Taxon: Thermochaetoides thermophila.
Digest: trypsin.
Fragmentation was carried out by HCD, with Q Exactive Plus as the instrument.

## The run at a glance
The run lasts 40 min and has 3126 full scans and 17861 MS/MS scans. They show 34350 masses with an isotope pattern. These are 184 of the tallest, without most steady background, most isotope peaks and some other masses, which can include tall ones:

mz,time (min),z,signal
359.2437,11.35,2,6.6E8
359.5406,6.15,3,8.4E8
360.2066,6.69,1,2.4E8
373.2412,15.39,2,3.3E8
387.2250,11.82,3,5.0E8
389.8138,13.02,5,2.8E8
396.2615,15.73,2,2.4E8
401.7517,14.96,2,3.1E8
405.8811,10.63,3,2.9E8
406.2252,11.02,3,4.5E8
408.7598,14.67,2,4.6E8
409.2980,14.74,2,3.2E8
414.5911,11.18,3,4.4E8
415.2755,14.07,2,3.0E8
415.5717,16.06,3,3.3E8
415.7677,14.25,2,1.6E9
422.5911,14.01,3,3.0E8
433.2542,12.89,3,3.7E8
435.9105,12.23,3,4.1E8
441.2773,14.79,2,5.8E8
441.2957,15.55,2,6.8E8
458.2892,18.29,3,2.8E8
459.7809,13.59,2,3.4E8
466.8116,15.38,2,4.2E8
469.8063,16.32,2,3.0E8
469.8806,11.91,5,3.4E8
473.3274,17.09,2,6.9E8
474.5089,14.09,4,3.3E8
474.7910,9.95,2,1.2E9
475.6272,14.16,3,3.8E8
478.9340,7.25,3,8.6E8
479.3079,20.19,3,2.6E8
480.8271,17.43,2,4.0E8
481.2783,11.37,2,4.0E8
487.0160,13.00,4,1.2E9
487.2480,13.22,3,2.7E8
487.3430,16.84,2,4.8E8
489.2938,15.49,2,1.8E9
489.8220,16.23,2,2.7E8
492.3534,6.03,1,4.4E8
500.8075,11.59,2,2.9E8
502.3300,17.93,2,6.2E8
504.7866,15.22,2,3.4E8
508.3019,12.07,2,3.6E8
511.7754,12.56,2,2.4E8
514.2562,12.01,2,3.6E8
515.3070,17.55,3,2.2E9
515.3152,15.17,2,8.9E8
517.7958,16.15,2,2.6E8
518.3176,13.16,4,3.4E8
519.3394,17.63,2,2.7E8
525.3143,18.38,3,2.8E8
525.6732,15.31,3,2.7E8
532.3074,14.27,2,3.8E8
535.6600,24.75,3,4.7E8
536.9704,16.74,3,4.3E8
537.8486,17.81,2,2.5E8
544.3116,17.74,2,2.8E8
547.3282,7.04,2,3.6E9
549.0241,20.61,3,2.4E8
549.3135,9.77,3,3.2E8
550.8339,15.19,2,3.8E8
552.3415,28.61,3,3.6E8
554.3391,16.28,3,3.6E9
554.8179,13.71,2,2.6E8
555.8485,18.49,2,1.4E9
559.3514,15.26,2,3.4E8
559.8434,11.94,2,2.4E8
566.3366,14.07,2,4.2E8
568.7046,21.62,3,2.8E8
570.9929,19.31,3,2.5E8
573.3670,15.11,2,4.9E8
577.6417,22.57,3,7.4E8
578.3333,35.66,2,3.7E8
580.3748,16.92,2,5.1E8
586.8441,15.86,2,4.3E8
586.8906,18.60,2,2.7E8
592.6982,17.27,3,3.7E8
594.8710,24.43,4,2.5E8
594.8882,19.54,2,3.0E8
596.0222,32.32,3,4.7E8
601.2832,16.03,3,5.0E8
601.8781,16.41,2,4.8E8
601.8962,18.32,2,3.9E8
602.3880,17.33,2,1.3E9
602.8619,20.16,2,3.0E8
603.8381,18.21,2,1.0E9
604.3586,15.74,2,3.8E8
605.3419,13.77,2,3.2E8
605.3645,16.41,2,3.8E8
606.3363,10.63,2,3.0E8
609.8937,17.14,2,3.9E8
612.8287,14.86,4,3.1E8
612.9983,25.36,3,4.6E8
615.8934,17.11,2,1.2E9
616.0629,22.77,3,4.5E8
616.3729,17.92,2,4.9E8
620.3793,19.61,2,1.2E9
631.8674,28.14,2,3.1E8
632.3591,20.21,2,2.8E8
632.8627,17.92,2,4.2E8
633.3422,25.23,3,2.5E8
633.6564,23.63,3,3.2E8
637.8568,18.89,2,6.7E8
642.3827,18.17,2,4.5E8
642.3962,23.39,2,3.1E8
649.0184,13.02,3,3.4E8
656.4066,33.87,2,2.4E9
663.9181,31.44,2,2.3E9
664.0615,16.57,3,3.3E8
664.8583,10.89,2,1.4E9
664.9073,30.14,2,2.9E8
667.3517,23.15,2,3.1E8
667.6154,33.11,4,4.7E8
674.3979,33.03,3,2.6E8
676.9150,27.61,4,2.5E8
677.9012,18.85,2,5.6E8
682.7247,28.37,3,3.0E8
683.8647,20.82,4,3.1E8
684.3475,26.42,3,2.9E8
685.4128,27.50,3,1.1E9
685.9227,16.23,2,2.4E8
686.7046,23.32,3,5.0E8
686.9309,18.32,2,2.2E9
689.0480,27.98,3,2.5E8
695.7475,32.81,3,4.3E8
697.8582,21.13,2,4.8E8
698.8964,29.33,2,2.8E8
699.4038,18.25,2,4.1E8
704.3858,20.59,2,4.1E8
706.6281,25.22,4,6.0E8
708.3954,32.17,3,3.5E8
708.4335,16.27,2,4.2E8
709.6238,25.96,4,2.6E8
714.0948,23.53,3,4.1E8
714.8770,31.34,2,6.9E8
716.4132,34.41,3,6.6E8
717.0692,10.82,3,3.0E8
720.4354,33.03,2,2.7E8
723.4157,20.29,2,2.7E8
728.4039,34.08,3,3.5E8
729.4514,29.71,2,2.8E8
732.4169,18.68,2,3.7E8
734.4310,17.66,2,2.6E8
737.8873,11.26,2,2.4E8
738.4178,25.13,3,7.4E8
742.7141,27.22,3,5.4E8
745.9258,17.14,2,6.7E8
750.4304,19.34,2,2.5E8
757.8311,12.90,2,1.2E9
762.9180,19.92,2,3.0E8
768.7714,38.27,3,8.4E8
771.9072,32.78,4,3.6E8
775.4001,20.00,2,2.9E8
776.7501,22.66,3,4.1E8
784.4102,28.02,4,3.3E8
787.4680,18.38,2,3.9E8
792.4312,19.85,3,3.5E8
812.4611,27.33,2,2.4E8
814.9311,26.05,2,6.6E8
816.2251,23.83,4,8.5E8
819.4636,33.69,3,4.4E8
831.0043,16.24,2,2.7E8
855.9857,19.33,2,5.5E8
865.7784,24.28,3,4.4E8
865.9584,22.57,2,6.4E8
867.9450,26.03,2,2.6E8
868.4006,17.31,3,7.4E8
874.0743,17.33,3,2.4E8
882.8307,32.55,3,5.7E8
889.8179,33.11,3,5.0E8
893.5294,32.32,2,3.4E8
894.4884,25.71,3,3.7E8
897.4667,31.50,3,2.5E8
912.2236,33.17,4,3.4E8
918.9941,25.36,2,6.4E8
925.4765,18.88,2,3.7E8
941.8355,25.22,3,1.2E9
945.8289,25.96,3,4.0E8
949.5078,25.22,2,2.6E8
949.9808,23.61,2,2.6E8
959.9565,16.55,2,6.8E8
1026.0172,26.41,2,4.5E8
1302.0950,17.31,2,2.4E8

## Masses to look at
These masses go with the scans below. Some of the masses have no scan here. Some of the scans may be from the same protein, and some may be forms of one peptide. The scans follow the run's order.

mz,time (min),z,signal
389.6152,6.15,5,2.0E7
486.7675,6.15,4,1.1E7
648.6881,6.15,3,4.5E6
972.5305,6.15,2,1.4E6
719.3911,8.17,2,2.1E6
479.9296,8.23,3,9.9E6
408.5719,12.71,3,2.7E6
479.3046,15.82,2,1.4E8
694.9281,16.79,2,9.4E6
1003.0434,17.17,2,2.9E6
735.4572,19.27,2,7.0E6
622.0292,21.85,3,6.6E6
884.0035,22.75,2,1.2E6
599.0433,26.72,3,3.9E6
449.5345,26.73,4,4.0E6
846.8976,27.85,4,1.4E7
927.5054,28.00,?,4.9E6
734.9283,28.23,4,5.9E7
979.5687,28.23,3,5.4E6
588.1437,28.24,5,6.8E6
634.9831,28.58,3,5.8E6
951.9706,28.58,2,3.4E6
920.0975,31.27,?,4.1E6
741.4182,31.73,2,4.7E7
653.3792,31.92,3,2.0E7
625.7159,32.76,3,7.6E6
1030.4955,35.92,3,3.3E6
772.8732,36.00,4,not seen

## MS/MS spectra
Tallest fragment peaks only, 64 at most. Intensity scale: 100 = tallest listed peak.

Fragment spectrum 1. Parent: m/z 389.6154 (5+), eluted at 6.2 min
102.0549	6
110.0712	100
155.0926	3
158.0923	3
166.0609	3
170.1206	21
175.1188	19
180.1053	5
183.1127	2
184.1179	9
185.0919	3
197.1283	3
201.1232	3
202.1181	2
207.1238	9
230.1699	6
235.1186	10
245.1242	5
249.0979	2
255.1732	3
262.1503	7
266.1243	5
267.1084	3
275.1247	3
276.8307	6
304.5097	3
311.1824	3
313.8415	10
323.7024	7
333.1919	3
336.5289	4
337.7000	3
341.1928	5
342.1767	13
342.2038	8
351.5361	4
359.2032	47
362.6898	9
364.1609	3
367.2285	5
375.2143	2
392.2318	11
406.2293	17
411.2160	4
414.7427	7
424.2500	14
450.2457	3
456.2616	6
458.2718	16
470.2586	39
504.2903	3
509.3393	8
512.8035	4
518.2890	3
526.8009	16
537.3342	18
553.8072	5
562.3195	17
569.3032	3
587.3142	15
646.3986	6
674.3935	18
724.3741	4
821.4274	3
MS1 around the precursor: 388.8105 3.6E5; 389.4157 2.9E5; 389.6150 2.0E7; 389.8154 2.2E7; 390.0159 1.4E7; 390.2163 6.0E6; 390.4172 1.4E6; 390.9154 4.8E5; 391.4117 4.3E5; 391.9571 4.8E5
Identified fragments: y1 = 175.1188; y2 = 262.1503; y3 = 359.2032; y3++ = 180.1053; y4 = 458.2718; y5 = 587.3142; y6 = 724.3741; y6++ = 362.6898; y7 = 821.4274; y7++ = 411.2160; b1 = 367.2285; b1++ = 184.1179; b2 = 424.2500; b3 = 537.3342; b4 = 674.3935; b4++ = 337.7000; b5++ = 406.2293; b6++ = 470.2586; b6+++ = 313.8415; b7++ = 526.8009; b7+++ = 351.5361; b8++ = 562.3195; b8+++ = 375.2143; y1-NH3 = 158.0923; y2-NH3 = 245.1242; y3-H2O = 341.1928; y3-NH3 = 342.1767; y5-H2O = 569.3032; b7-NH3++ = 518.2890; b8-NH3++ = 553.8072; a3 = 509.3393; a4 = 646.3986; internal-PS = 185.0919; internal-VP = 197.1283; internal-PH-CO = 207.1238; internal-PH = 235.1186; internal-HE-H2O = 249.0979; internal-HQ = 266.1243; internal-HE = 267.1084; internal-HH = 275.1247; internal-PHE = 364.1609; internal-HQLA = 450.2457; Imm-E = 102.0549; Imm-H = 110.0712; whole tag = 230.1699
Assignment: [TMT6plex]-HGLHHQLAPHEVPSR (very strong)
Protein: S-methyl-5'-thioadenosine phosphorylase (CTHT_0044080, G0S904, Chaetomium thermophilum)

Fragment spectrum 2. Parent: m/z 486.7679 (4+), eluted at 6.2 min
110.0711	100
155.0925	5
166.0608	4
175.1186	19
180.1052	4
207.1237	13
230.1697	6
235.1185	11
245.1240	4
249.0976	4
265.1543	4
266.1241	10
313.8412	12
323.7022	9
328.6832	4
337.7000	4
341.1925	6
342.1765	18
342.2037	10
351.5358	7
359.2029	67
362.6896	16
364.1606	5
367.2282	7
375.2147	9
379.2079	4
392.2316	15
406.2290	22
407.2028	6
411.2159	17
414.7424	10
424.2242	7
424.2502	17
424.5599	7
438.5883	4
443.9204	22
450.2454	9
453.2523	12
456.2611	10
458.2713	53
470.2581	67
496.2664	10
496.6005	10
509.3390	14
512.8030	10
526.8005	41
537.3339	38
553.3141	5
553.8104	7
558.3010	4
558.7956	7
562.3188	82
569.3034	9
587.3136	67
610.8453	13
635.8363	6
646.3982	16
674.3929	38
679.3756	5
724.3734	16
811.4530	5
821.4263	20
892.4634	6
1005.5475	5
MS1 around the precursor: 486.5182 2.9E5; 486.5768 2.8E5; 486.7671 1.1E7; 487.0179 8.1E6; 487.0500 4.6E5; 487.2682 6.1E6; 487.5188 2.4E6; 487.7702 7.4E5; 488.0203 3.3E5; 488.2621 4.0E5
The same neutral mass as scan 1, at another charge and at about the same time. Recurring here: scan 1's y3, y3++, y4, y5, y6, y6++, y7 and y7++.
Identified fragments: y1 = 175.1186; y3 = 359.2029; y3++ = 180.1052; y4 = 458.2713; y5 = 587.3136; y6 = 724.3734; y6++ = 362.6896; y7 = 821.4263; y7++ = 411.2159; y8 = 892.4634; y9 = 1005.5475; y11++ = 635.8363; y11+++ = 424.2242; b1 = 367.2282; b2 = 424.2502; b3 = 537.3339; b4 = 674.3929; b4++ = 337.7000; b5 = 811.4530; b5++ = 406.2290; b6++ = 470.2581; b6+++ = 313.8412; b7++ = 526.8005; b7+++ = 351.5358; b8++ = 562.3188; b8+++ = 375.2147; b9++ = 610.8453; b10++ = 679.3756; b10+++ = 453.2523; b11+++ = 496.2664; y2-NH3 = 245.1240; y3-H2O = 341.1925; y3-NH3 = 342.1765; y5-H2O = 569.3034; y10-H2O++ = 558.3010; y10-NH3++ = 558.7956; b8-H2O++ = 553.3141; b8-NH3++ = 553.8104; a3 = 509.3390; a4 = 646.3982; internal-PH-CO = 207.1237; internal-PH = 235.1185; internal-HQ = 266.1241; internal-PHE = 364.1606; internal-HQL = 379.2079; internal-HQLA = 450.2454; Imm-H = 110.0711; whole tag = 230.1697; y11+++ 13C = 424.5599; b11+++ 13C = 496.6005
Assignment: [TMT6plex]-HGLHHQLAPHEVPSR (very strong)
Protein: S-methyl-5'-thioadenosine phosphorylase (CTHT_0044080, G0S904, Chaetomium thermophilum)

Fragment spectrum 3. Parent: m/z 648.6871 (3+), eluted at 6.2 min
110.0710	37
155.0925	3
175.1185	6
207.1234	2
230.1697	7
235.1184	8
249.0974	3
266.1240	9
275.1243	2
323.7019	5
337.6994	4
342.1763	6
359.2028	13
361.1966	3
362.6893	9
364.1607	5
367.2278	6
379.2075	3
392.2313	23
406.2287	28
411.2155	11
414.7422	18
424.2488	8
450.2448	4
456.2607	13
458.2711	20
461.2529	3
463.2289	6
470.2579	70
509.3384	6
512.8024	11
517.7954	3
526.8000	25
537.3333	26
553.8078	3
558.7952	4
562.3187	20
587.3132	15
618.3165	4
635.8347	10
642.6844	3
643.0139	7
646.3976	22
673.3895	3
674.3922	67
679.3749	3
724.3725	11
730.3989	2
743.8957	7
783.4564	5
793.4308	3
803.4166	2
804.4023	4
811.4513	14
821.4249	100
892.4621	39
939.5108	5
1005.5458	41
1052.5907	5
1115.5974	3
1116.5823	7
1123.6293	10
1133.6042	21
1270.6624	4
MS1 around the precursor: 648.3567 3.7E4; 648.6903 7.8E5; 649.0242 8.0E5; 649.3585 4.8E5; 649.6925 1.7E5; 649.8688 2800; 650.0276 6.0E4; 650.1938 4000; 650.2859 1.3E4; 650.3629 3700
The same neutral mass as scan 1, in a different charge state and at about the same time. The peaks in common include scan 1's y1, y3, y4, y5, y6, y6++, y7 and y7++.
Identified fragments: y1 = 175.1185; y3 = 359.2028; y4 = 458.2711; y5 = 587.3132; y6 = 724.3725; y6++ = 362.6893; y7 = 821.4249; y7++ = 411.2155; y8 = 892.4621; y9 = 1005.5458; y10 = 1133.6042; y11 = 1270.6624; y11++ = 635.8347; b1 = 367.2278; b2 = 424.2488; b3 = 537.3333; b4 = 674.3922; b4++ = 337.6994; b5 = 811.4513; b5++ = 406.2287; b6 = 939.5108; b6++ = 470.2579; b7 = 1052.5907; b7++ = 526.8000; b8 = 1123.6293; b8++ = 562.3187; b10++ = 679.3749; b11++ = 743.8957; b12++ = 793.4308; y3-NH3 = 342.1763; y7-H2O = 803.4166; y7-NH3 = 804.4023; y10-H2O = 1115.5974; y10-NH3 = 1116.5823; y10-NH3++ = 558.7952; b6-H2O++ = 461.2529; b7-H2O++ = 517.7954; b8-NH3++ = 553.8078; a3 = 509.3384; a4 = 646.3976; a5 = 783.4564; p-H2O+++ = 642.6844; p-NH3+++ = 643.0139; internal-PH-CO = 207.1234; internal-PH = 235.1184; internal-HQ = 266.1240; internal-HH = 275.1243; internal-PHE = 364.1607; internal-HQL = 379.2075; internal-HQLA = 450.2448; internal-PHEV = 463.2289; Imm-H = 110.0710; whole tag = 230.1697
Assignment: [TMT6plex]-HGLHHQLAPHEVPSR (very strong)
Protein: S-methyl-5'-thioadenosine phosphorylase (CTHT_0044080, G0S904, Chaetomium thermophilum)

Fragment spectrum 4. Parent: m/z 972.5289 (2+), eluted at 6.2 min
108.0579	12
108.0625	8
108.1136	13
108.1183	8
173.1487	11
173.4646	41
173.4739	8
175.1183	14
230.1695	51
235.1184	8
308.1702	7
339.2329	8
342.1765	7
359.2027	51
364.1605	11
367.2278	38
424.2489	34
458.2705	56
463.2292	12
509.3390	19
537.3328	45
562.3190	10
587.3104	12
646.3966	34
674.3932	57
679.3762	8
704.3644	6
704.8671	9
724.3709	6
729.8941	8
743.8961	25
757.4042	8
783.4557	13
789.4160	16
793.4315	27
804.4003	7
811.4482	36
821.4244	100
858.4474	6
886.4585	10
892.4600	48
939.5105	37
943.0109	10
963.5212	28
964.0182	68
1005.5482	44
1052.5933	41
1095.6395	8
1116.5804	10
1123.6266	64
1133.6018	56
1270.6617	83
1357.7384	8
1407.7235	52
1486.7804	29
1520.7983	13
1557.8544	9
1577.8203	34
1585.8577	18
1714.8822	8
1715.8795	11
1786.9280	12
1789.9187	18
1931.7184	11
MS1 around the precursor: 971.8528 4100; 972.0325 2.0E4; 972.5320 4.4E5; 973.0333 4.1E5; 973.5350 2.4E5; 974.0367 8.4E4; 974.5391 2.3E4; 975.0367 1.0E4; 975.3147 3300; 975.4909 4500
The same neutral mass as scan 2, in a different charge state and at about the same time. Shared peaks include that scan's y1, y3, y4, y5, y6, y7, y8 and y9.
Identified fragments: y1 = 175.1183; y3 = 359.2027; y4 = 458.2705; y5 = 587.3104; y6 = 724.3709; y7 = 821.4244; y8 = 892.4600; y9 = 1005.5482; y10 = 1133.6018; y11 = 1270.6617; y12 = 1407.7235; y12++ = 704.3644; y13 = 1520.7983; y14 = 1577.8203; y14++ = 789.4160; b1 = 367.2278; b2 = 424.2489; b3 = 537.3328; b4 = 674.3932; b5 = 811.4482; b6 = 939.5105; b7 = 1052.5933; b8 = 1123.6266; b8++ = 562.3190; b10 = 1357.7384; b10++ = 679.3762; b11 = 1486.7804; b11++ = 743.8961; b12 = 1585.8577; b12++ = 793.4315; y3-NH3 = 342.1765; y7-NH3 = 804.4003; y10-NH3 = 1116.5804; a1 = 339.2329; a3 = 509.3390; a4 = 646.3966; a5 = 783.4557; a8 = 1095.6395; a12 = 1557.8544; p-H2O++ = 963.5212; p-NH3++ = 964.0182; internal-PH = 235.1184; internal-GLH = 308.1702; internal-PHE = 364.1605; internal-PHEV = 463.2292; whole tag = 230.1695; y12++ 13C = 704.8671
Assignment: [TMT6plex]-HGLHHQLAPHEVPSR (very strong)
Protein: S-methyl-5'-thioadenosine phosphorylase (CTHT_0044080, G0S904, Chaetomium thermophilum)

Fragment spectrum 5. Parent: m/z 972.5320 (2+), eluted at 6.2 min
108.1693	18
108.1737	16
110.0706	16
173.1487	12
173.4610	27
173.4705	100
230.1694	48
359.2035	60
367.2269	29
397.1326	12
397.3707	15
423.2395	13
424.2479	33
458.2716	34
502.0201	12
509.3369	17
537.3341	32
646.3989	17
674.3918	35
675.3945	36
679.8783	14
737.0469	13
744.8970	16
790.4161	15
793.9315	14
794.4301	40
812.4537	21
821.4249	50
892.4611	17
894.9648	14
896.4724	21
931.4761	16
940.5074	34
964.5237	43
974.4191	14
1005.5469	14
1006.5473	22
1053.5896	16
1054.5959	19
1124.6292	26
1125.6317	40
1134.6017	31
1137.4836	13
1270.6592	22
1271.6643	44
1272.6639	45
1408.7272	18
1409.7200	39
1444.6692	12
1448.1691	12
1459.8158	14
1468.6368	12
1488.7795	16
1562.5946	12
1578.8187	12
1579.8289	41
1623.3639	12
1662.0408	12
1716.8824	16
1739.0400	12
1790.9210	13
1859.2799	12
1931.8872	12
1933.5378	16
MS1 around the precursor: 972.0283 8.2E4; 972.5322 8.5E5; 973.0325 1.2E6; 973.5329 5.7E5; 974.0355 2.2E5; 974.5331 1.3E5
The same precursor as scan 4 and at about the same time. The peaks in common include that scan's b3, b4, y3, y4, y7, y8, y9 and y11.
Identified fragments: y3 = 359.2035; y4 = 458.2716; y7 = 821.4249; y8 = 892.4611; y9 = 1005.5469; y11 = 1270.6592; b1 = 367.2269; b2 = 424.2479; b3 = 537.3341; b4 = 674.3918; a3 = 509.3369; a4 = 646.3989; Imm-H = 110.0706; whole tag = 230.1694
Assignment: [TMT6plex]-HGLHHQLAPHEVPSR (very strong)
Protein: S-methyl-5'-thioadenosine phosphorylase (CTHT_0044080, G0S904, Chaetomium thermophilum)

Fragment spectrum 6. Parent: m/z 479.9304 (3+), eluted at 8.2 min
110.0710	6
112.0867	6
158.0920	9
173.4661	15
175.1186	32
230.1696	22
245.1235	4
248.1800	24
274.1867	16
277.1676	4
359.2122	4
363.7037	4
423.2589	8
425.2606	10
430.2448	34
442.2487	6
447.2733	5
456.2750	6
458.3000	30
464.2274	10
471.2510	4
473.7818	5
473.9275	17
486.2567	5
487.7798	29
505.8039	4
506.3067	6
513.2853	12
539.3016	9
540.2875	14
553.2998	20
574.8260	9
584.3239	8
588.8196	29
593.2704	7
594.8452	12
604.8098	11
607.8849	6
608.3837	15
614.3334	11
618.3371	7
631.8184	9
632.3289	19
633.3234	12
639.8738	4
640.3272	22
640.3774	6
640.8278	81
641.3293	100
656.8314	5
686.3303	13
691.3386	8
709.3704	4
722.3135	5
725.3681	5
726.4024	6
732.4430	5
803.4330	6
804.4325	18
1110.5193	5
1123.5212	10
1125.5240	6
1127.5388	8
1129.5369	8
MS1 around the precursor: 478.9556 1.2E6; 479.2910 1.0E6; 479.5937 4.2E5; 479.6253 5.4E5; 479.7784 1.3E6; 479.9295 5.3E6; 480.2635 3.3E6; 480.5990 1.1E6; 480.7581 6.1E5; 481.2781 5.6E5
Identified fragments: y1 = 175.1186; y4 = 464.2274; y5 = 593.2704; y6 = 722.3135; y7++ = 540.2875; b1 = 359.2122; b3++ = 423.2589; b4++ = 487.7798; b5++ = 553.2998; b6++ = 588.8196; b7++ = 632.3289; y1-NH3 = 158.0920; y2-NH3 = 245.1235; p-H2O+++ = 473.9275; Imm-R-NH3 = 112.0867; whole tag = 230.1696
Assignment: [TMT6plex]-EK[TMT6plex]EEMASR (very strong)
Protein: Uncharacterized protein (CTHT_0063810, G0SEH9, Chaetomium thermophilum)

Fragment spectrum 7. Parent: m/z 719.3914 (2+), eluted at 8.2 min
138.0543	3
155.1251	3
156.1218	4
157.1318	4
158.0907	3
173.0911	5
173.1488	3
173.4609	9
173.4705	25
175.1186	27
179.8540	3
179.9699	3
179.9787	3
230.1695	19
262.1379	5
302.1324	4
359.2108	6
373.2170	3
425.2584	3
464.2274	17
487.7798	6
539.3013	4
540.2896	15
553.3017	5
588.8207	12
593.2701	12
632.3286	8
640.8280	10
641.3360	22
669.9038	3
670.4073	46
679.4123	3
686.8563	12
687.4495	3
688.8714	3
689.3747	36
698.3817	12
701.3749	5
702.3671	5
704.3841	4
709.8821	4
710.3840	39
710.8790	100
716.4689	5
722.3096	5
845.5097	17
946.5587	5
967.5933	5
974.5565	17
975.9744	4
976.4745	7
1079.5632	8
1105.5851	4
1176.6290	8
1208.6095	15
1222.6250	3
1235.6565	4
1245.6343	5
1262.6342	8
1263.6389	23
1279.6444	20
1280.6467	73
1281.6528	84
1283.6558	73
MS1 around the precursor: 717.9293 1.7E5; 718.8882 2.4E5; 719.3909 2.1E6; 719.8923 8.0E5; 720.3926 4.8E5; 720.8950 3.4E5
The same neutral mass as scan 6, in a different charge state and at about the same time. Shared peaks include that scan's b5++, b6++, b7++, y1, y4, y5, y6 and y7++.
Identified fragments: y1 = 175.1186; y4 = 464.2274; y5 = 593.2701; y6 = 722.3096; y7 = 1079.5632; y7++ = 540.2896; b1 = 359.2108; b2 = 716.4689; b3 = 845.5097; b4 = 974.5565; b4++ = 487.7798; b5 = 1105.5851; b5++ = 553.3017; b6 = 1176.6290; b6++ = 588.8207; b7++ = 632.3286; y1-NH3 = 158.0907; b7-H2O = 1245.6343; a4 = 946.5587; p-H2O++ = 710.3840; p-NH3++ = 710.8790; whole tag = 230.1695
Assignment: [TMT6plex]-EK[TMT6plex]EEMASR (very strong)
Protein: Uncharacterized protein (CTHT_0063810, G0SEH9, Chaetomium thermophilum)

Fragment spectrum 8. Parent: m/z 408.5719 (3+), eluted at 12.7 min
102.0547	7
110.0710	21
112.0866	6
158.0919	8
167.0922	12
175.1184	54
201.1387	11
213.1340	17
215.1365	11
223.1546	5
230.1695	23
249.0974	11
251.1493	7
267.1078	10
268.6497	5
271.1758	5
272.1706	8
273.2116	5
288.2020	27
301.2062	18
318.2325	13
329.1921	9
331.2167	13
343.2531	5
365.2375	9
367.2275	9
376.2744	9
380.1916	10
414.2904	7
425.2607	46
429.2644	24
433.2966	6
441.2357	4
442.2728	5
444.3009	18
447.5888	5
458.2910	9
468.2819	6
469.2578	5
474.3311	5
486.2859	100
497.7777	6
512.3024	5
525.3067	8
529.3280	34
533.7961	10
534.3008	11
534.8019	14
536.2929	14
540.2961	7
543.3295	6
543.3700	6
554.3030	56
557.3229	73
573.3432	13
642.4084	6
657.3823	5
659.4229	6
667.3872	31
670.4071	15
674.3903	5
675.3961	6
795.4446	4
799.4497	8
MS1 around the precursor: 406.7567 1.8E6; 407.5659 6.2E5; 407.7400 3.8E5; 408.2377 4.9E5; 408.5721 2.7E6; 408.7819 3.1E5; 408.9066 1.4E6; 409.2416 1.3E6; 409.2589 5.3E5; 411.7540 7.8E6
Identified fragments: y1 = 175.1184; y2 = 288.2020; y3 = 425.2607; y3++ = 213.1340; y4 = 554.3030; y5 = 667.3872; y7 = 795.4446; b1 = 301.2062; b2 = 429.2644; b3 = 486.2859; b4 = 557.3229; b5 = 670.4071; b6 = 799.4497; y1-NH3 = 158.0919; y2-NH3 = 271.1758; y4-H2O = 536.2929; y4-H2O++ = 268.6497; b3-NH3 = 469.2578; b4-NH3 = 540.2961; a1 = 273.2116; a3 = 458.2910; a4 = 529.3280; a5 = 642.4084; internal-HL-CO = 223.1546; internal-EH-H2O = 249.0974; internal-HL = 251.1493; internal-EH = 267.1078; internal-LEH = 380.1916; Imm-E = 102.0547; Imm-H = 110.0710; Imm-R-NH3 = 112.0866; whole tag = 230.1695
Assignment: [TMT6plex]-AQGALEHLR (very strong)
Protein: Nucleoporin NUP85 (NUP85, G0SDQ4, Chaetomium thermophilum)

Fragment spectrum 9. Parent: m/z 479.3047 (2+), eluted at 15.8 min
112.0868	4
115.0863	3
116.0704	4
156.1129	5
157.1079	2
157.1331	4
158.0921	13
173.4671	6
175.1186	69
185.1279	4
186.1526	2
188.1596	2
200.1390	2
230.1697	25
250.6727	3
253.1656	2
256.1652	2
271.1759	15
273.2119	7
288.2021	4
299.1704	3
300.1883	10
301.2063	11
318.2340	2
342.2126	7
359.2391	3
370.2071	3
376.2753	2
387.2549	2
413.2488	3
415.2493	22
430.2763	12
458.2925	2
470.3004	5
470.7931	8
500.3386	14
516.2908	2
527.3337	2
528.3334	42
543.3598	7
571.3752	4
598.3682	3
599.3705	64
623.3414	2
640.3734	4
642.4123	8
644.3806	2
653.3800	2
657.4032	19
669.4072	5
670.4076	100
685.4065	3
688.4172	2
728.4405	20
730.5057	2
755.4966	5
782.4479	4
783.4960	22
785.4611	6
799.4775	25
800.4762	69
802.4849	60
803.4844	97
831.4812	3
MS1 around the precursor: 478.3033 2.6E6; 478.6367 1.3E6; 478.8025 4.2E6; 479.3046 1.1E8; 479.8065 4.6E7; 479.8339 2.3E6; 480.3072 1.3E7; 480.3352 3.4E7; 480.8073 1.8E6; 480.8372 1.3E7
Identified fragments: y1 = 175.1186; y2 = 288.2021; y3 = 359.2391; y4 = 430.2763; y5 = 543.3598; y6 = 657.4032; b1 = 301.2063; b2 = 415.2493; b3 = 528.3334; b4 = 599.3705; b5 = 670.4076; b6 = 783.4960; y1-H2O = 157.1079; y1-NH3 = 158.0921; y2-NH3 = 271.1759; y3-NH3 = 342.2126; y4-NH3 = 413.2488; y6-NH3 = 640.3734; b5-NH3 = 653.3800; a1 = 273.2119; a2 = 387.2549; a3 = 500.3386; a4 = 571.3752; a5 = 642.4123; a6 = 755.4966; p-H2O++ = 470.3004; p-NH3++ = 470.7931; internal-IA-CO = 157.1331; internal-IA = 185.1279; internal-IAA = 256.1652; internal-NIA = 299.1704; internal-NIAA = 370.2071; Imm-R-NH3 = 112.0868; whole tag = 230.1697
Assignment: [TMT6plex]-ANIAALR (strong) or [TMT6plex]-ANLAALR (very weak)
Protein: S-methyl-5'-thioadenosine phosphorylase (CTHT_0044080, G0S904, Chaetomium thermophilum)

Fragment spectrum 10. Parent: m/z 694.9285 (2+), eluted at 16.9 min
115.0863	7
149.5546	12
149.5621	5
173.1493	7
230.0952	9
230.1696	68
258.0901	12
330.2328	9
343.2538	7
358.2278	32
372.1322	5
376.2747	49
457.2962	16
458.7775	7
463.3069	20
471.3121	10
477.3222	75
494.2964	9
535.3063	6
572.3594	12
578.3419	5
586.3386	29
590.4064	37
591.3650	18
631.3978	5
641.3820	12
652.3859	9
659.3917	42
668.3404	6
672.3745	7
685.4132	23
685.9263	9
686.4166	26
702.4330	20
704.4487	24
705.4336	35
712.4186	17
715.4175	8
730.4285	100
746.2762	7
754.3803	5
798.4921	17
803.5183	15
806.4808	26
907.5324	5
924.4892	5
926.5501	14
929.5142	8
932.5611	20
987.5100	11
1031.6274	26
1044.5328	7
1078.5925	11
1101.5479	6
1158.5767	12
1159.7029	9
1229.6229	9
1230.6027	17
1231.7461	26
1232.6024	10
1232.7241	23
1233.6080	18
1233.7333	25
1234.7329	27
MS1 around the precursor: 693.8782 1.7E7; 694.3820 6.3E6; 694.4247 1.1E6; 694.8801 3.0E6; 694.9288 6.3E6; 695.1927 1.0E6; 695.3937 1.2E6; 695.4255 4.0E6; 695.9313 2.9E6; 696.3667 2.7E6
Identified fragments: y1 = 376.2747; y2 = 463.3069; y3 = 591.3650; y4 = 704.4487; y5 = 803.5183; y6 = 932.5611; y7 = 1031.6274; b1 = 358.2278; b2 = 457.2962; b3 = 586.3386; b4 = 685.4132; b5 = 798.4921; b6 = 926.5501; a1 = 330.2328; p-H2O++ = 685.9263; p-NH3++ = 686.4166; whole tag = 230.1696
Assignment: [TMT6plex]-QVEVLQSK[TMT6plex] (very strong)
Protein: Uncharacterized protein (CTHT_0063810, G0SEH9, Chaetomium thermophilum)

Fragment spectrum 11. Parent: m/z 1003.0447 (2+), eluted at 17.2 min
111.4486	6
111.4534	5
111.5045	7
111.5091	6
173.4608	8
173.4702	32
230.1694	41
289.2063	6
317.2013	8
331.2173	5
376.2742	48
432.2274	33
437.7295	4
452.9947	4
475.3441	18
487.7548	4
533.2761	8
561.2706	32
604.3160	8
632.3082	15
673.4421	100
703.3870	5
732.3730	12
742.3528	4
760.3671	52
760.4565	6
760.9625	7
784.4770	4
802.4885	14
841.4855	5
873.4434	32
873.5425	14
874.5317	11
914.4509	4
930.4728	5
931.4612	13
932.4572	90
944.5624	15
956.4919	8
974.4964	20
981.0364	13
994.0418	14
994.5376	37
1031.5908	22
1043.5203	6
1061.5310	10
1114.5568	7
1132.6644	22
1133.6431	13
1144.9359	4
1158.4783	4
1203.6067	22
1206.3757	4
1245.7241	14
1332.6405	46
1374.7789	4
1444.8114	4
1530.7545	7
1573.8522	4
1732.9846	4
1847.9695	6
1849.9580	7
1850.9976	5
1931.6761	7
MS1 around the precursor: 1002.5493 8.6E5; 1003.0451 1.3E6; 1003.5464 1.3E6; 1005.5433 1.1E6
Identified fragments: -
Assignment: no reliable match

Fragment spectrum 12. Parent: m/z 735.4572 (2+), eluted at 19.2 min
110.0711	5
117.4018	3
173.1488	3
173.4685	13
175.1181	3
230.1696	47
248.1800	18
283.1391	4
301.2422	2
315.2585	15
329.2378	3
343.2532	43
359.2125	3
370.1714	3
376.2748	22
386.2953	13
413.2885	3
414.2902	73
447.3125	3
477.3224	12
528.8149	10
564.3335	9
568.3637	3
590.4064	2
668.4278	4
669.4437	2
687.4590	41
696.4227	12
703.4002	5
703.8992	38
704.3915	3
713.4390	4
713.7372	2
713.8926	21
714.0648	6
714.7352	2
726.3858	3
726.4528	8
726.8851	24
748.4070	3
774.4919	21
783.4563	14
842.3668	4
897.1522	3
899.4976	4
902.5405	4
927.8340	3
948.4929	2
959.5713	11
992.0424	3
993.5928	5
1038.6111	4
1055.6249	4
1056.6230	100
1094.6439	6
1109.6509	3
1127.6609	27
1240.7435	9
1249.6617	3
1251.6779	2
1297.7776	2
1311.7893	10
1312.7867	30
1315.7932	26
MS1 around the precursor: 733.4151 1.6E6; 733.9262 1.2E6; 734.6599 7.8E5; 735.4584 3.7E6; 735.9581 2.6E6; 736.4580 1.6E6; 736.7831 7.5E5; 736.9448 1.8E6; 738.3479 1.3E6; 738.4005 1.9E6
Identified fragments: y1 = 376.2748; y2 = 477.3224; y3 = 590.4064; y4 = 687.4590; y5 = 774.4919; y6 = 902.5405; y7 = 959.5713; y8 = 1056.6230; y8++ = 528.8149; y9 = 1127.6609; y9++ = 564.3335; b1 = 343.2532; b2 = 414.2902; b4 = 568.3637; b5 = 696.4227; b6 = 783.4563; b8 = 993.5928; b9 = 1094.6439; y4-H2O = 669.4437; y8-H2O = 1038.6111; y9-H2O = 1109.6509; a1 = 315.2585; a2 = 386.2953; a5 = 668.4278; p-H2O++ = 726.4528; internal-PGQ = 283.1391; internal-PGQS = 370.1714; whole tag = 230.1696
Assignment: [TMT6plex]-LAPGQSPLTK[TMT6plex] (very strong)
Protein: Mediator of RNA polymerase II transcription subunit 1 (CTHT_0063280, G0SEC7, Chaetomium thermophilum)

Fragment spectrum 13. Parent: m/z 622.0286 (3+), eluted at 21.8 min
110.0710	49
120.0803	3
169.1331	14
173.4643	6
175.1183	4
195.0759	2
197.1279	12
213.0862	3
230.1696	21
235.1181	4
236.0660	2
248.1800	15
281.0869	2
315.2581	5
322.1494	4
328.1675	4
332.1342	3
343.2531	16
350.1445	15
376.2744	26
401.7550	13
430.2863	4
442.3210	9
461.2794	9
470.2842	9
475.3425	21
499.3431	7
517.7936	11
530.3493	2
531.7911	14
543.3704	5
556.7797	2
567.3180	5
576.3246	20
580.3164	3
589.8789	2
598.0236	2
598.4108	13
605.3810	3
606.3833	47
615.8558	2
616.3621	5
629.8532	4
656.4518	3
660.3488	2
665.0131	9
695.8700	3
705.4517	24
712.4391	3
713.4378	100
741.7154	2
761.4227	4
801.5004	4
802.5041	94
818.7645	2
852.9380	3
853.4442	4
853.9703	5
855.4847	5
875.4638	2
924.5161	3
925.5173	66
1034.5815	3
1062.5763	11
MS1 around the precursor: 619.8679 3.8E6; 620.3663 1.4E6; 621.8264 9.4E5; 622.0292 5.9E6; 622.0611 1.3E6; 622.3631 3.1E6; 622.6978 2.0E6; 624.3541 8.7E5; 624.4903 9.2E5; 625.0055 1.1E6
Identified fragments: y1 = 376.2744; y2 = 475.3425; y3 = 606.3833; y4 = 705.4517; y5 = 802.5041; y5++ = 401.7550; y6++ = 470.2842; y8++ = 576.3246; y12++ = 761.4227; b1 = 343.2531; b2 = 442.3210; b3 = 499.3431; b4 = 598.4108; b5 = 713.4378; b7 = 925.5173; b8 = 1062.5763; b8++ = 531.7911; b9++ = 580.3164; b10++ = 629.8532; y8-H2O++ = 567.3180; a1 = 315.2581; a8 = 1034.5815; internal-PV-CO = 169.1331; internal-PV = 197.1279; internal-DP = 213.0862; internal-HP = 235.1181; internal-PVM = 328.1675; internal-PDH = 350.1445; Imm-H = 110.0710; whole tag = 230.1696
Assignment: [TMT6plex]-IVGVDPDHPVMVK[TMT6plex] (very strong)
Protein: Terpene cyclase/mutase family member (CTHT_0027770, G0S783, Chaetomium thermophilum)

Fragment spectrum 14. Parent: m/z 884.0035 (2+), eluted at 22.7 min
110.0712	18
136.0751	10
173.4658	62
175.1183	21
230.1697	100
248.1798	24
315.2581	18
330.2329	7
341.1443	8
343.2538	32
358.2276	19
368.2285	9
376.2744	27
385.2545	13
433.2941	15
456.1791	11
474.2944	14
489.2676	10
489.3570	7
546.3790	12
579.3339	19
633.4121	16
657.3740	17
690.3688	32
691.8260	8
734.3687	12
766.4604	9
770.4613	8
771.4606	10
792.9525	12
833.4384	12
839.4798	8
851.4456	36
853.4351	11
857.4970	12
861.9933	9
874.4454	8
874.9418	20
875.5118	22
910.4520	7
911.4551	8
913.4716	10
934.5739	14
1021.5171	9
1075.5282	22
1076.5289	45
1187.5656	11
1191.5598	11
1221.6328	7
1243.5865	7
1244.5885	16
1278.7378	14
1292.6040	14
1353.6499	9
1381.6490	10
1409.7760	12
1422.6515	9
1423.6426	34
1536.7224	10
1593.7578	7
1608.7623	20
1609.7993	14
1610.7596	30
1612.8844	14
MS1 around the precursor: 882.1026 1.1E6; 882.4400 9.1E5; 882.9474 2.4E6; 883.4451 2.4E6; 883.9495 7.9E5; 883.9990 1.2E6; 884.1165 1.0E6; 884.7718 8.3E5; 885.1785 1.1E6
Identified fragments: y1 = 376.2744; y2 = 433.2941; y3 = 546.3790; y4 = 633.4121; y7 = 934.5739; y11 = 1278.7378; y12 = 1409.7760; b1 = 358.2276; b2 = 489.2676; b5 = 734.3687; b6 = 833.4384; b8 = 1021.5171; b10 = 1221.6328; a1 = 330.2329; whole tag = 230.1697
Assignment: [TMT6plex]-QMSGTVTSLSLGK[TMT6plex] (very strong)
Protein: Pre-mRNA-splicing factor RSE1 (CTHT_0024090, G0S5A2, Chaetomium thermophilum)

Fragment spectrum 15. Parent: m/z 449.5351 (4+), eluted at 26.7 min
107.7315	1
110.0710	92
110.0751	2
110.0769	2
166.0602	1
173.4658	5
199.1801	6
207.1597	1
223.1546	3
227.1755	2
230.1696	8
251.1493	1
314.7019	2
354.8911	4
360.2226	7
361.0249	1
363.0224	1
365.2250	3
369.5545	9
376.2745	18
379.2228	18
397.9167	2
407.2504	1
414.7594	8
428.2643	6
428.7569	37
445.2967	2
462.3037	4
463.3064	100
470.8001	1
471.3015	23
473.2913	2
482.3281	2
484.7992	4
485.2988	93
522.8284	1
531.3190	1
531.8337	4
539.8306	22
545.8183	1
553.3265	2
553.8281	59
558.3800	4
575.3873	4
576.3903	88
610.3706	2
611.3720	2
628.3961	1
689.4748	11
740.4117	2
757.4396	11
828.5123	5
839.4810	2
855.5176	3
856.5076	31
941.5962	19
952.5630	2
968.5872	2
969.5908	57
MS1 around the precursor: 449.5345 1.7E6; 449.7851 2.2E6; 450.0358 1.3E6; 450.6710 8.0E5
Identified fragments: y1 = 376.2745; y2 = 463.3064; y3 = 576.3903; y4 = 689.4748; b3 = 628.3961; b3++ = 314.7019; b4 = 757.4396; b4++ = 379.2228; b5 = 856.5076; b5++ = 428.7569; b6 = 969.5908; b6++ = 485.2988; b7++ = 553.8281; b7+++ = 369.5545; b8++ = 610.3706; b8+++ = 407.2504; y2-H2O = 445.2967; y2-H2O++ = 223.1546; y3-H2O = 558.3800; b2-NH3 = 482.3281; b3-NH3 = 611.3720; b4-NH3 = 740.4117; b5-NH3 = 839.4810; b6-NH3 = 952.5630; a5 = 828.5123; a6 = 941.5962; internal-IL-CO = 199.1801; internal-IL = 227.1755; internal-IH = 251.1493; Imm-H = 110.0710; whole tag = 230.1696
Assignment: [TMT6plex]-RLEEVIHILSK[TMT6plex] (very strong)
Protein: Mediator of RNA polymerase II transcription subunit 1 (CTHT_0063280, G0SEC7, Chaetomium thermophilum)

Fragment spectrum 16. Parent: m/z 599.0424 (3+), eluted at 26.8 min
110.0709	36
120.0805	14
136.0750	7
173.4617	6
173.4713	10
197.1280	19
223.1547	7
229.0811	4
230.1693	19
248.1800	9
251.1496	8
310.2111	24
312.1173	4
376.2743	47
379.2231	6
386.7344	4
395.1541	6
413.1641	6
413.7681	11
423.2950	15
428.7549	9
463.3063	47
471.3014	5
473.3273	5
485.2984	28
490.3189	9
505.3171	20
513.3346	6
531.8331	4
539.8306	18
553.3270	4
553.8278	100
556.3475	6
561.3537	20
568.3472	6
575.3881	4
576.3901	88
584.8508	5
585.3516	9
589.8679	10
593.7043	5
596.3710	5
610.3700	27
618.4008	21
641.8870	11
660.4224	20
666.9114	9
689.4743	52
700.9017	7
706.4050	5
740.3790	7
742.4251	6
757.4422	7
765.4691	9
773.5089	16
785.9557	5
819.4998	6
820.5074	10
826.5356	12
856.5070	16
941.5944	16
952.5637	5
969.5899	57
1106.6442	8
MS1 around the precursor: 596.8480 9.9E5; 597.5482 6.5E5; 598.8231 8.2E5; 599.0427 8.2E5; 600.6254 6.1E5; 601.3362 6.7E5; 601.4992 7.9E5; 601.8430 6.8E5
The same neutral mass as scan 15, at another charge and at about the same time. Shared peaks include that scan's b6, b6++, b7++, b8++, y1, y2, y3 and y4.
Identified fragments: y1 = 376.2743; y2 = 463.3063; y3 = 576.3901; y4 = 689.4743; y5 = 826.5356; y5++ = 413.7681; b4 = 757.4422; b4++ = 379.2231; b5 = 856.5070; b5++ = 428.7549; b6 = 969.5899; b6++ = 485.2984; b7 = 1106.6442; b7++ = 553.8278; b8++ = 610.3700; b9++ = 666.9114; y2-H2O++ = 223.1547; b6-NH3 = 952.5637; a6 = 941.5944; internal-IH = 251.1496; Imm-H = 110.0709; whole tag = 230.1693
Assignment: [TMT6plex]-RLEEVIHILSK[TMT6plex] (very strong)
Protein: Mediator of RNA polymerase II transcription subunit 1 (CTHT_0063280, G0SEC7, Chaetomium thermophilum)

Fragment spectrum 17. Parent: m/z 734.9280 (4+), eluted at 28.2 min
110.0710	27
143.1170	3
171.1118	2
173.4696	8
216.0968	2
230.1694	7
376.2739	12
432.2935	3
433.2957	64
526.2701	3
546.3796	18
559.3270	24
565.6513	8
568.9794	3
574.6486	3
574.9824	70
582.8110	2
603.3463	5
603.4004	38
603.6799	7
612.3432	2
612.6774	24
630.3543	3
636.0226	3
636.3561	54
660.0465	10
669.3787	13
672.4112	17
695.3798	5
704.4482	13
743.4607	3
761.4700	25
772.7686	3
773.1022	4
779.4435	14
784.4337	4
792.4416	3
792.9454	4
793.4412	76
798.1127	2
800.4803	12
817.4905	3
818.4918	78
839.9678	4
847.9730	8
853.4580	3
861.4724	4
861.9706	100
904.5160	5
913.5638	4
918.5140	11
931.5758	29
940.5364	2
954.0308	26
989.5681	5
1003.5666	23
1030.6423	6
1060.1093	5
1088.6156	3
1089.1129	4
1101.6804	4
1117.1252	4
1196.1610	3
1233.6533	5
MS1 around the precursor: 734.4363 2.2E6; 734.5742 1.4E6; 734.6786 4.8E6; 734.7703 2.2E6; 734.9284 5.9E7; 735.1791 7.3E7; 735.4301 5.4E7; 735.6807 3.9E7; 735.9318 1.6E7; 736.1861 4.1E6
Identified fragments: y1 = 376.2739; y2 = 433.2957; y3 = 546.3796; y4 = 603.4004; y5 = 704.4482; y6 = 761.4700; y7 = 818.4918; y8 = 931.5758; y9 = 1030.6423; y10 = 1101.6804; b3 = 559.3270; b4 = 672.4112; b9 = 1233.6533; b10++ = 695.3798; b12++ = 793.4412; b13++ = 861.9706; b13+++ = 574.9824; b14++ = 918.5140; b14+++ = 612.6774; b15++ = 954.0308; b15+++ = 636.3561; b16++ = 1003.5666; b16+++ = 669.3787; b17++ = 1060.1093; b18++ = 1088.6156; b19++ = 1117.1252; b21++ = 1196.1610; y6-H2O = 743.4607; y7-H2O = 800.4803; y8-H2O = 913.5638; b12-H2O++ = 784.4337; b13-NH3++ = 853.4580; internal-AV-CO = 143.1170; internal-AV = 171.1118; internal-GGT = 216.0968; Imm-H = 110.0710; whole tag = 230.1694; b18++ 13C = 1089.1129
Assignment: [TMT6plex]-TLDLPTTFDRPVHIAVIGGTGLGK[TMT6plex] (very strong)
Protein: S-methyl-5'-thioadenosine phosphorylase (CTHT_0044080, G0S904, Chaetomium thermophilum)

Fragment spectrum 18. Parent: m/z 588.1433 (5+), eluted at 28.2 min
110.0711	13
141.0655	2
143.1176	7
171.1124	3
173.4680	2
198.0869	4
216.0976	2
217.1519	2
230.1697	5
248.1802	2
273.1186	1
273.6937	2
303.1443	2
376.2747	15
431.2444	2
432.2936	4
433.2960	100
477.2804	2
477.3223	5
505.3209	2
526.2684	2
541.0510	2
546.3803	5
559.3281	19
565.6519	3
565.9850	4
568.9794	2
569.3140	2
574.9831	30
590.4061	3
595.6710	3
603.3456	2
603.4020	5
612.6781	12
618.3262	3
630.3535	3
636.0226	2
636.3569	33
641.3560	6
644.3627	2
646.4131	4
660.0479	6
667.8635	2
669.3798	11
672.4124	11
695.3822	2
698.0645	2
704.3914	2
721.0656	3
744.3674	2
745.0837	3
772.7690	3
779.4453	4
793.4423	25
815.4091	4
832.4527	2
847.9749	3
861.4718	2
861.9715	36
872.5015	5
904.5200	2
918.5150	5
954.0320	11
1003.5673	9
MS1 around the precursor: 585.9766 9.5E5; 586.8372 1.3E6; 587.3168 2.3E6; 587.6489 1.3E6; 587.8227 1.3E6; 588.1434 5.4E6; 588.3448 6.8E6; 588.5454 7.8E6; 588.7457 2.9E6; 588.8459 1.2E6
The same neutral mass as scan 17, in a different charge state and at about the same time. The peaks in common include scan 17's b15++, b15+++, b16++, b16+++, y1, y2, y3 and y4.
Identified fragments: y1 = 376.2747; y2 = 433.2960; y2++ = 217.1519; y3 = 546.3803; y3++ = 273.6937; y4 = 603.4020; b3 = 559.3281; b4 = 672.4124; b10++ = 695.3822; b12++ = 793.4423; b13++ = 861.9715; b13+++ = 574.9831; b14++ = 918.5150; b14+++ = 612.6781; b15++ = 954.0320; b15+++ = 636.3569; b16++ = 1003.5673; b16+++ = 669.3798; b19+++ = 745.0837; internal-AV-CO = 143.1176; internal-AV = 171.1124; internal-GGT-H2O = 198.0869; internal-GGT = 216.0976; internal-GGTG = 273.1186; Imm-H = 110.0711; whole tag = 230.1697
Assignment: [TMT6plex]-TLDLPTTFDRPVHIAVIGGTGLGK[TMT6plex] (very strong)
Protein: S-methyl-5'-thioadenosine phosphorylase (CTHT_0044080, G0S904, Chaetomium thermophilum)

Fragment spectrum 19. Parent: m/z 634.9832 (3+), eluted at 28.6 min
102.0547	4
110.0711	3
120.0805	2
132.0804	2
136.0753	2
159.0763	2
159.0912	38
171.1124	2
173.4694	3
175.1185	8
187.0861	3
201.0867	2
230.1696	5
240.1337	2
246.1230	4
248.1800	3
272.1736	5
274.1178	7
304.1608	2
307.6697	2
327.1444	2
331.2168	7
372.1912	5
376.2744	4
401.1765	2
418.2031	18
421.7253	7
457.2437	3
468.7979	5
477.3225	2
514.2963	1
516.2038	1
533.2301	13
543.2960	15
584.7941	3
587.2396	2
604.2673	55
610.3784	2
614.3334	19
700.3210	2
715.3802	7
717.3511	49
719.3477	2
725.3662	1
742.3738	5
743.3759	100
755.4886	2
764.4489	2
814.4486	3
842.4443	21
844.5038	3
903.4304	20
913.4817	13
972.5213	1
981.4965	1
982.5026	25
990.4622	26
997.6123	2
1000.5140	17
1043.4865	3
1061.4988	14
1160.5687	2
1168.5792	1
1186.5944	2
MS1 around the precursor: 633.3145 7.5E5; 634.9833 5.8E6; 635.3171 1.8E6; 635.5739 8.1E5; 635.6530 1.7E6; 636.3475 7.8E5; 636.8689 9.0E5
Identified fragments: y1 = 175.1185; y2 = 304.1608; y3 = 418.2031; y4 = 533.2301; y5 = 604.2673; y6 = 717.3511; y7 = 903.4304; y8 = 990.4622; y9 = 1061.4988; y10 = 1160.5687; b1 = 331.2168; b3 = 543.2960; b4 = 614.3334; b5 = 743.3759; b6 = 842.4443; b7 = 913.4817; b8 = 1000.5140; b9 = 1186.5944; y3-NH3 = 401.1765; y4-NH3 = 516.2038; y5-NH3 = 587.2396; y6-NH3 = 700.3210; y9-H2O = 1043.4865; b5-H2O = 725.3662; b8-H2O = 982.5026; b9-H2O = 1168.5792; a5 = 715.3802; a6 = 814.4486; a8 = 972.5213; internal-AS = 159.0763; internal-VA = 171.1124; internal-AE = 201.0867; internal-SW-CO = 246.1230; internal-SW = 274.1178; Imm-E = 102.0547; Imm-W = 159.0912; whole tag = 230.1696
Assignment: [TMT6plex]-TPDAEVASWIADNER (very strong)
Protein: Mediator of RNA polymerase II transcription subunit 1 (CTHT_0063280, G0SEC7, Chaetomium thermophilum)

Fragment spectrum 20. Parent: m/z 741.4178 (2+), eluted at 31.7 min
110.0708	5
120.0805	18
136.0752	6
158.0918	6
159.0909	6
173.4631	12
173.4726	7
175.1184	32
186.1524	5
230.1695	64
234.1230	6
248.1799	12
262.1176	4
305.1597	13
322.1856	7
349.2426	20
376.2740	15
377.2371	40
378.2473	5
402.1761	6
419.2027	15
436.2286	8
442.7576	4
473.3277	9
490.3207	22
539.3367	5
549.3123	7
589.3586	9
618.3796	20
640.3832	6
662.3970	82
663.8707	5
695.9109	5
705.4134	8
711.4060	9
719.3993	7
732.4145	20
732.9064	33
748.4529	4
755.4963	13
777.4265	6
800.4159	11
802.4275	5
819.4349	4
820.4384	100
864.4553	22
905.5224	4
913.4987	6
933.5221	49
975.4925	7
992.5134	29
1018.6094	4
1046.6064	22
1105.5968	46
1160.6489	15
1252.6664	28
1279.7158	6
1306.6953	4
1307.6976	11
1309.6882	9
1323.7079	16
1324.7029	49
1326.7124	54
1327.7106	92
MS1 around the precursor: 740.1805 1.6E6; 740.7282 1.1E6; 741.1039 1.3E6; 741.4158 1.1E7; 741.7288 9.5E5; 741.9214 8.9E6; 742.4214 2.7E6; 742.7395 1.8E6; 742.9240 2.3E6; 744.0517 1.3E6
Identified fragments: y1 = 175.1184; y2 = 322.1856; y3 = 436.2286; y4 = 549.3123; y5 = 662.3970; y6 = 777.4265; y7 = 864.4553; y8 = 992.5134; y9 = 1105.5968; b1 = 377.2371; b2 = 490.3207; b3 = 618.3796; b4 = 705.4134; b5 = 820.4384; b6 = 933.5221; b7 = 1046.6064; b8 = 1160.6489; y1-NH3 = 158.0918; y2-NH3 = 305.1597; y3-NH3 = 419.2027; y8-NH3 = 975.4925; b5-H2O = 802.4275; a1 = 349.2426; a6 = 905.5224; a7 = 1018.6094; p-H2O++ = 732.4145; p-NH3++ = 732.9064; internal-NF-CO = 234.1230; internal-NF = 262.1176; Imm-F = 120.0805; whole tag = 230.1695
Assignment: [TMT6plex]-FLQSDLINFR (very strong)
Protein: Putative recessive suppressor of secretory protein (CTHT_0073800, G0SHY3, Chaetomium thermophilum)

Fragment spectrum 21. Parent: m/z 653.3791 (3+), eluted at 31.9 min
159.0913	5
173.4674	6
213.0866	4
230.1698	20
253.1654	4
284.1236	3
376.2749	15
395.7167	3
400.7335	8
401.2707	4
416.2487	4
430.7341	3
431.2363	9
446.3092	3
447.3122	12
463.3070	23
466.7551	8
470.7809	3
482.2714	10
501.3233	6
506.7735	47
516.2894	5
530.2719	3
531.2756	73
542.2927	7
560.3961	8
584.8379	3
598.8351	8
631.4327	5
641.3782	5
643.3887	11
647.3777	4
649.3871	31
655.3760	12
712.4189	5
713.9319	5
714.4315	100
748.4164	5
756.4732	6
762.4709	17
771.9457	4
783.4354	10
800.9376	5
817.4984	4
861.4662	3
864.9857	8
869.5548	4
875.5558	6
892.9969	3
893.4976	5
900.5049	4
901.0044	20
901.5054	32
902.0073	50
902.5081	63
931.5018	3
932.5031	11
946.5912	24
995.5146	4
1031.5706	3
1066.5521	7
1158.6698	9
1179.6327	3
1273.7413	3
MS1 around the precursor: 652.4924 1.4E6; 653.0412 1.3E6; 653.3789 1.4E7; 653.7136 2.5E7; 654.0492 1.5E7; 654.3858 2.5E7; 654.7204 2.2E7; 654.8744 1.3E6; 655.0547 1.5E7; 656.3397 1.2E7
Identified fragments: y1 = 376.2749; y2 = 463.3070; y3 = 649.3871; y4 = 762.4709; y5 = 875.5558; y6 = 946.5912; y8 = 1158.6698; y10++ = 714.4315; y11++ = 771.9457; b1 = 416.2487; b2 = 531.2756; b4++ = 400.7335; b6++ = 506.7735; b7++ = 542.2927; b8++ = 598.8351; b9++ = 655.3760; b10++ = 748.4164; b4-NH3 = 783.4354; b6-NH3 = 995.5146; b7-NH3 = 1066.5521; b8-NH3 = 1179.6327; p-H2O+++ = 647.3777; internal-PD = 213.0866; internal-PDA = 284.1236; internal-DLRP = 482.2714; Imm-W = 159.0913; whole tag = 230.1698
Assignment: [TMT6plex]-WDLRPDAILWSK[TMT6plex] (very strong)
Protein: Chromatin modification-related protein EAF6 (CTHT_0056650, G0SCB7, Chaetomium thermophilum)

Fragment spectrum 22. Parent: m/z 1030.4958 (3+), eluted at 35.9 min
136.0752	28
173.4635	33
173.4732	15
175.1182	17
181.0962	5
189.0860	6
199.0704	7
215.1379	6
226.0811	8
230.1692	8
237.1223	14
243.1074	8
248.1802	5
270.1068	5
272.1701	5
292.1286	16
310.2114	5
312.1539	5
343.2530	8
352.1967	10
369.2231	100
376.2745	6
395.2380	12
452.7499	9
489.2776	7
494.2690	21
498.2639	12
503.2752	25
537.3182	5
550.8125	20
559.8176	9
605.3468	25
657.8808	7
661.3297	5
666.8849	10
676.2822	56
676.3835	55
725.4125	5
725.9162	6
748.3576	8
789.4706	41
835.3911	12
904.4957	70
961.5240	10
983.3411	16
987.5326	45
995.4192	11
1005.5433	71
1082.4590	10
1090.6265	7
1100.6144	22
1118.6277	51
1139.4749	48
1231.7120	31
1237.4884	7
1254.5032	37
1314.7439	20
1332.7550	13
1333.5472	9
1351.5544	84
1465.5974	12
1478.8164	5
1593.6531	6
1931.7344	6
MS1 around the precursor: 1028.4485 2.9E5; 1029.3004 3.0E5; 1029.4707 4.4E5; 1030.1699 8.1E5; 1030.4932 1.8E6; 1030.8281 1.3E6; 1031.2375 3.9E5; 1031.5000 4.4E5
Identified fragments: y1 = 175.1182; y2 = 272.1701; y3 = 369.2231; y4 = 498.2639; y5 = 661.3297; y6 = 748.3576; y7 = 835.3911; y8 = 995.4192; y9 = 1082.4590; y10 = 1139.4749; y11 = 1254.5032; y12 = 1351.5544; y12++ = 676.2822; y13 = 1465.5974; y14 = 1593.6531; b1 = 343.2530; b3 = 605.3468; b4 = 676.3835; b5 = 789.4706; b6 = 904.4957; b7 = 1005.5433; b8 = 1118.6277; b9 = 1231.7120; b10 = 1332.7550; y3-NH3 = 352.1967; y12-H2O = 1333.5472; b7-H2O = 987.5326; b8-H2O = 1100.6144; b10-H2O = 1314.7439; a8 = 1090.6265; internal-TL = 215.1379; internal-QN = 243.1074; internal-PN[Deamidated]G = 270.1068; internal-YQ = 292.1286; Imm-Y = 136.0752; whole tag = 230.1692
Assignment: [TMT6plex]-IFDAIDTLLTYQNPN[Deamidated]GSC[Carbamidomethyl]SSYEPPR as its M+1 isotope (strong)
Protein: Terpene cyclase/mutase family member (CTHT_0027770, G0S783, Chaetomium thermophilum)

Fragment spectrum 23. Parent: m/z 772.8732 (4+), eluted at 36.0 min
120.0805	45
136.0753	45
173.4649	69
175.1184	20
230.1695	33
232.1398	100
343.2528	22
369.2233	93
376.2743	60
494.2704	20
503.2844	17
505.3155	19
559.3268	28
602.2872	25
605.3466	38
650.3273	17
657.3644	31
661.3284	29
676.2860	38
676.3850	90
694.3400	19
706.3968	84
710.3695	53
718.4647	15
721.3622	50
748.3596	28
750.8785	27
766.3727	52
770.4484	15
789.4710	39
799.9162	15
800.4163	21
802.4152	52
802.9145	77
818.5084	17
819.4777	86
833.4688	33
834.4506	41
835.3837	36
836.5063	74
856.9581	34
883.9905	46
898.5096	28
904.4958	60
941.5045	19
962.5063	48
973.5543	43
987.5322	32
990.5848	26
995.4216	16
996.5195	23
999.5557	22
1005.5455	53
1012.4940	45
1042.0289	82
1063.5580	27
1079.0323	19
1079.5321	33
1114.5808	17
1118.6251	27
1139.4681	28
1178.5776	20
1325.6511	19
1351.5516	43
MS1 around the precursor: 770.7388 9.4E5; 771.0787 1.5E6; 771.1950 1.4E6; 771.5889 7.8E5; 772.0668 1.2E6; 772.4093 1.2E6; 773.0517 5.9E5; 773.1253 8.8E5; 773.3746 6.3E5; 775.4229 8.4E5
Identified fragments: y1 = 175.1184; y3 = 369.2233; y5 = 661.3284; y6 = 748.3596; y7 = 835.3837; y8 = 995.4216; y10 = 1139.4681; y12 = 1351.5516; y12++ = 676.2860; b1 = 343.2528; b3 = 605.3466; b4 = 676.3850; b5 = 789.4710; b6 = 904.4958; b7 = 1005.5455; b8 = 1118.6251; b7-H2O = 987.5322; Imm-F = 120.0805; Imm-Y = 136.0753; whole tag = 230.1695
Assignment: [TMT6plex]-IFDAIDTLLTYQNPN[Deamidated]GSC[Carbamidomethyl]SSYEPPR (strong)
Protein: Terpene cyclase/mutase family member (CTHT_0027770, G0S783, Chaetomium thermophilum)

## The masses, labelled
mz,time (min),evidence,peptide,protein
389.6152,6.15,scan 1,[TMT6plex]-HGLHHQLAPHEVPSR,S-methyl-5'-thioadenosine phosphorylase (G0S904)
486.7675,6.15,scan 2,[TMT6plex]-HGLHHQLAPHEVPSR,S-methyl-5'-thioadenosine phosphorylase (G0S904)
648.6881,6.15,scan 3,[TMT6plex]-HGLHHQLAPHEVPSR,S-methyl-5'-thioadenosine phosphorylase (G0S904)
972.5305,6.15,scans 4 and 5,[TMT6plex]-HGLHHQLAPHEVPSR,S-methyl-5'-thioadenosine phosphorylase (G0S904)
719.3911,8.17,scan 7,[TMT6plex]-EK[TMT6plex]EEMASR,Uncharacterized protein (G0SEH9)
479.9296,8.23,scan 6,[TMT6plex]-EK[TMT6plex]EEMASR,Uncharacterized protein (G0SEH9)
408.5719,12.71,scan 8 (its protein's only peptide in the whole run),[TMT6plex]-AQGALEHLR,NUP85 (rests on one peptide)
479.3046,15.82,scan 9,[TMT6plex]-ANIAALR,S-methyl-5'-thioadenosine phosphorylase (G0S904)
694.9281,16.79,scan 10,[TMT6plex]-QVEVLQSK[TMT6plex],Uncharacterized protein (G0SEH9)
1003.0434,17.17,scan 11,unknown,-
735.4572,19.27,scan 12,[TMT6plex]-LAPGQSPLTK[TMT6plex],Mediator of RNA polymerase II transcription subunit 1 (G0SEC7)
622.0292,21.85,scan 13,[TMT6plex]-IVGVDPDHPVMVK[TMT6plex],Terpene cyclase/mutase family member (G0S783)
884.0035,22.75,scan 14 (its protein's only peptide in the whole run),[TMT6plex]-QMSGTVTSLSLGK[TMT6plex],Pre-mRNA-splicing factor RSE1 (G0S5A2) (rests on one peptide)
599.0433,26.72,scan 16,[TMT6plex]-RLEEVIHILSK[TMT6plex],Mediator of RNA polymerase II transcription subunit 1 (G0SEC7)
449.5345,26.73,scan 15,[TMT6plex]-RLEEVIHILSK[TMT6plex],Mediator of RNA polymerase II transcription subunit 1 (G0SEC7)
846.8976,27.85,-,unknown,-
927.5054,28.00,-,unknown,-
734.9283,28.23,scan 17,[TMT6plex]-TLDLPTTFDRPVHIAVIGGTGLGK[TMT6plex],S-methyl-5'-thioadenosine phosphorylase (G0S904)
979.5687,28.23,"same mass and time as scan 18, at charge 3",[TMT6plex]-TLDLPTTFDRPVHIAVIGGTGLGK[TMT6plex],S-methyl-5'-thioadenosine phosphorylase (G0S904)
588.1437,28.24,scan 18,[TMT6plex]-TLDLPTTFDRPVHIAVIGGTGLGK[TMT6plex],S-methyl-5'-thioadenosine phosphorylase (G0S904)
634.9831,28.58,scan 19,[TMT6plex]-TPDAEVASWIADNER,Mediator of RNA polymerase II transcription subunit 1 (G0SEC7)
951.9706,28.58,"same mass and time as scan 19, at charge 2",[TMT6plex]-TPDAEVASWIADNER,Mediator of RNA polymerase II transcription subunit 1 (G0SEC7)
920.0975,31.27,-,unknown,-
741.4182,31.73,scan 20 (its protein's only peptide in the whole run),[TMT6plex]-FLQSDLINFR,Putative recessive suppressor of secretory protein (G0SHY3) (rests on one peptide)
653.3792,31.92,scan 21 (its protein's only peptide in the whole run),[TMT6plex]-WDLRPDAILWSK[TMT6plex],Chromatin modification-related protein EAF6 (G0SCB7) (rests on one peptide)
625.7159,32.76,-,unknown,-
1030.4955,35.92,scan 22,[TMT6plex]-IFDAIDTLLTYQNPN[Deamidated]GSC[Carbamidomethyl]SSYEPPR as its M+1 isotope,Terpene cyclase/mutase family member (G0S783)
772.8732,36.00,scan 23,[TMT6plex]-IFDAIDTLLTYQNPN[Deamidated]GSC[Carbamidomethyl]SSYEPPR,Terpene cyclase/mutase family member (G0S783)

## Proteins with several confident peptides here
- Scans 1, 2, 3, 4, 5, 9, 17 and 18: 3 peptides of S-methyl-5'-thioadenosine phosphorylase (CTHT_0044080, G0S904, Chaetomium thermophilum). These scans cover residues 2-25 and 64-85 of its 308 residues.
- Scans 6, 7 and 10: 2 peptides of Uncharacterized protein (CTHT_0063810, G0SEH9, Chaetomium thermophilum). These scans cover residues 123-130 and 183-190 of its 653 residues.
- Scans 12, 15, 16 and 19: 3 peptides of Mediator of RNA polymerase II transcription subunit 1 (CTHT_0063280, G0SEC7, Chaetomium thermophilum). These scans cover residues 116-126, 210-219 and 316-330 of its 736 residues.
- Scans 13, 22 and 23: 2 peptides of Terpene cyclase/mutase family member (CTHT_0027770, G0S783, Chaetomium thermophilum). These scans cover residues 191-203 and 512-536 of its 758 residues.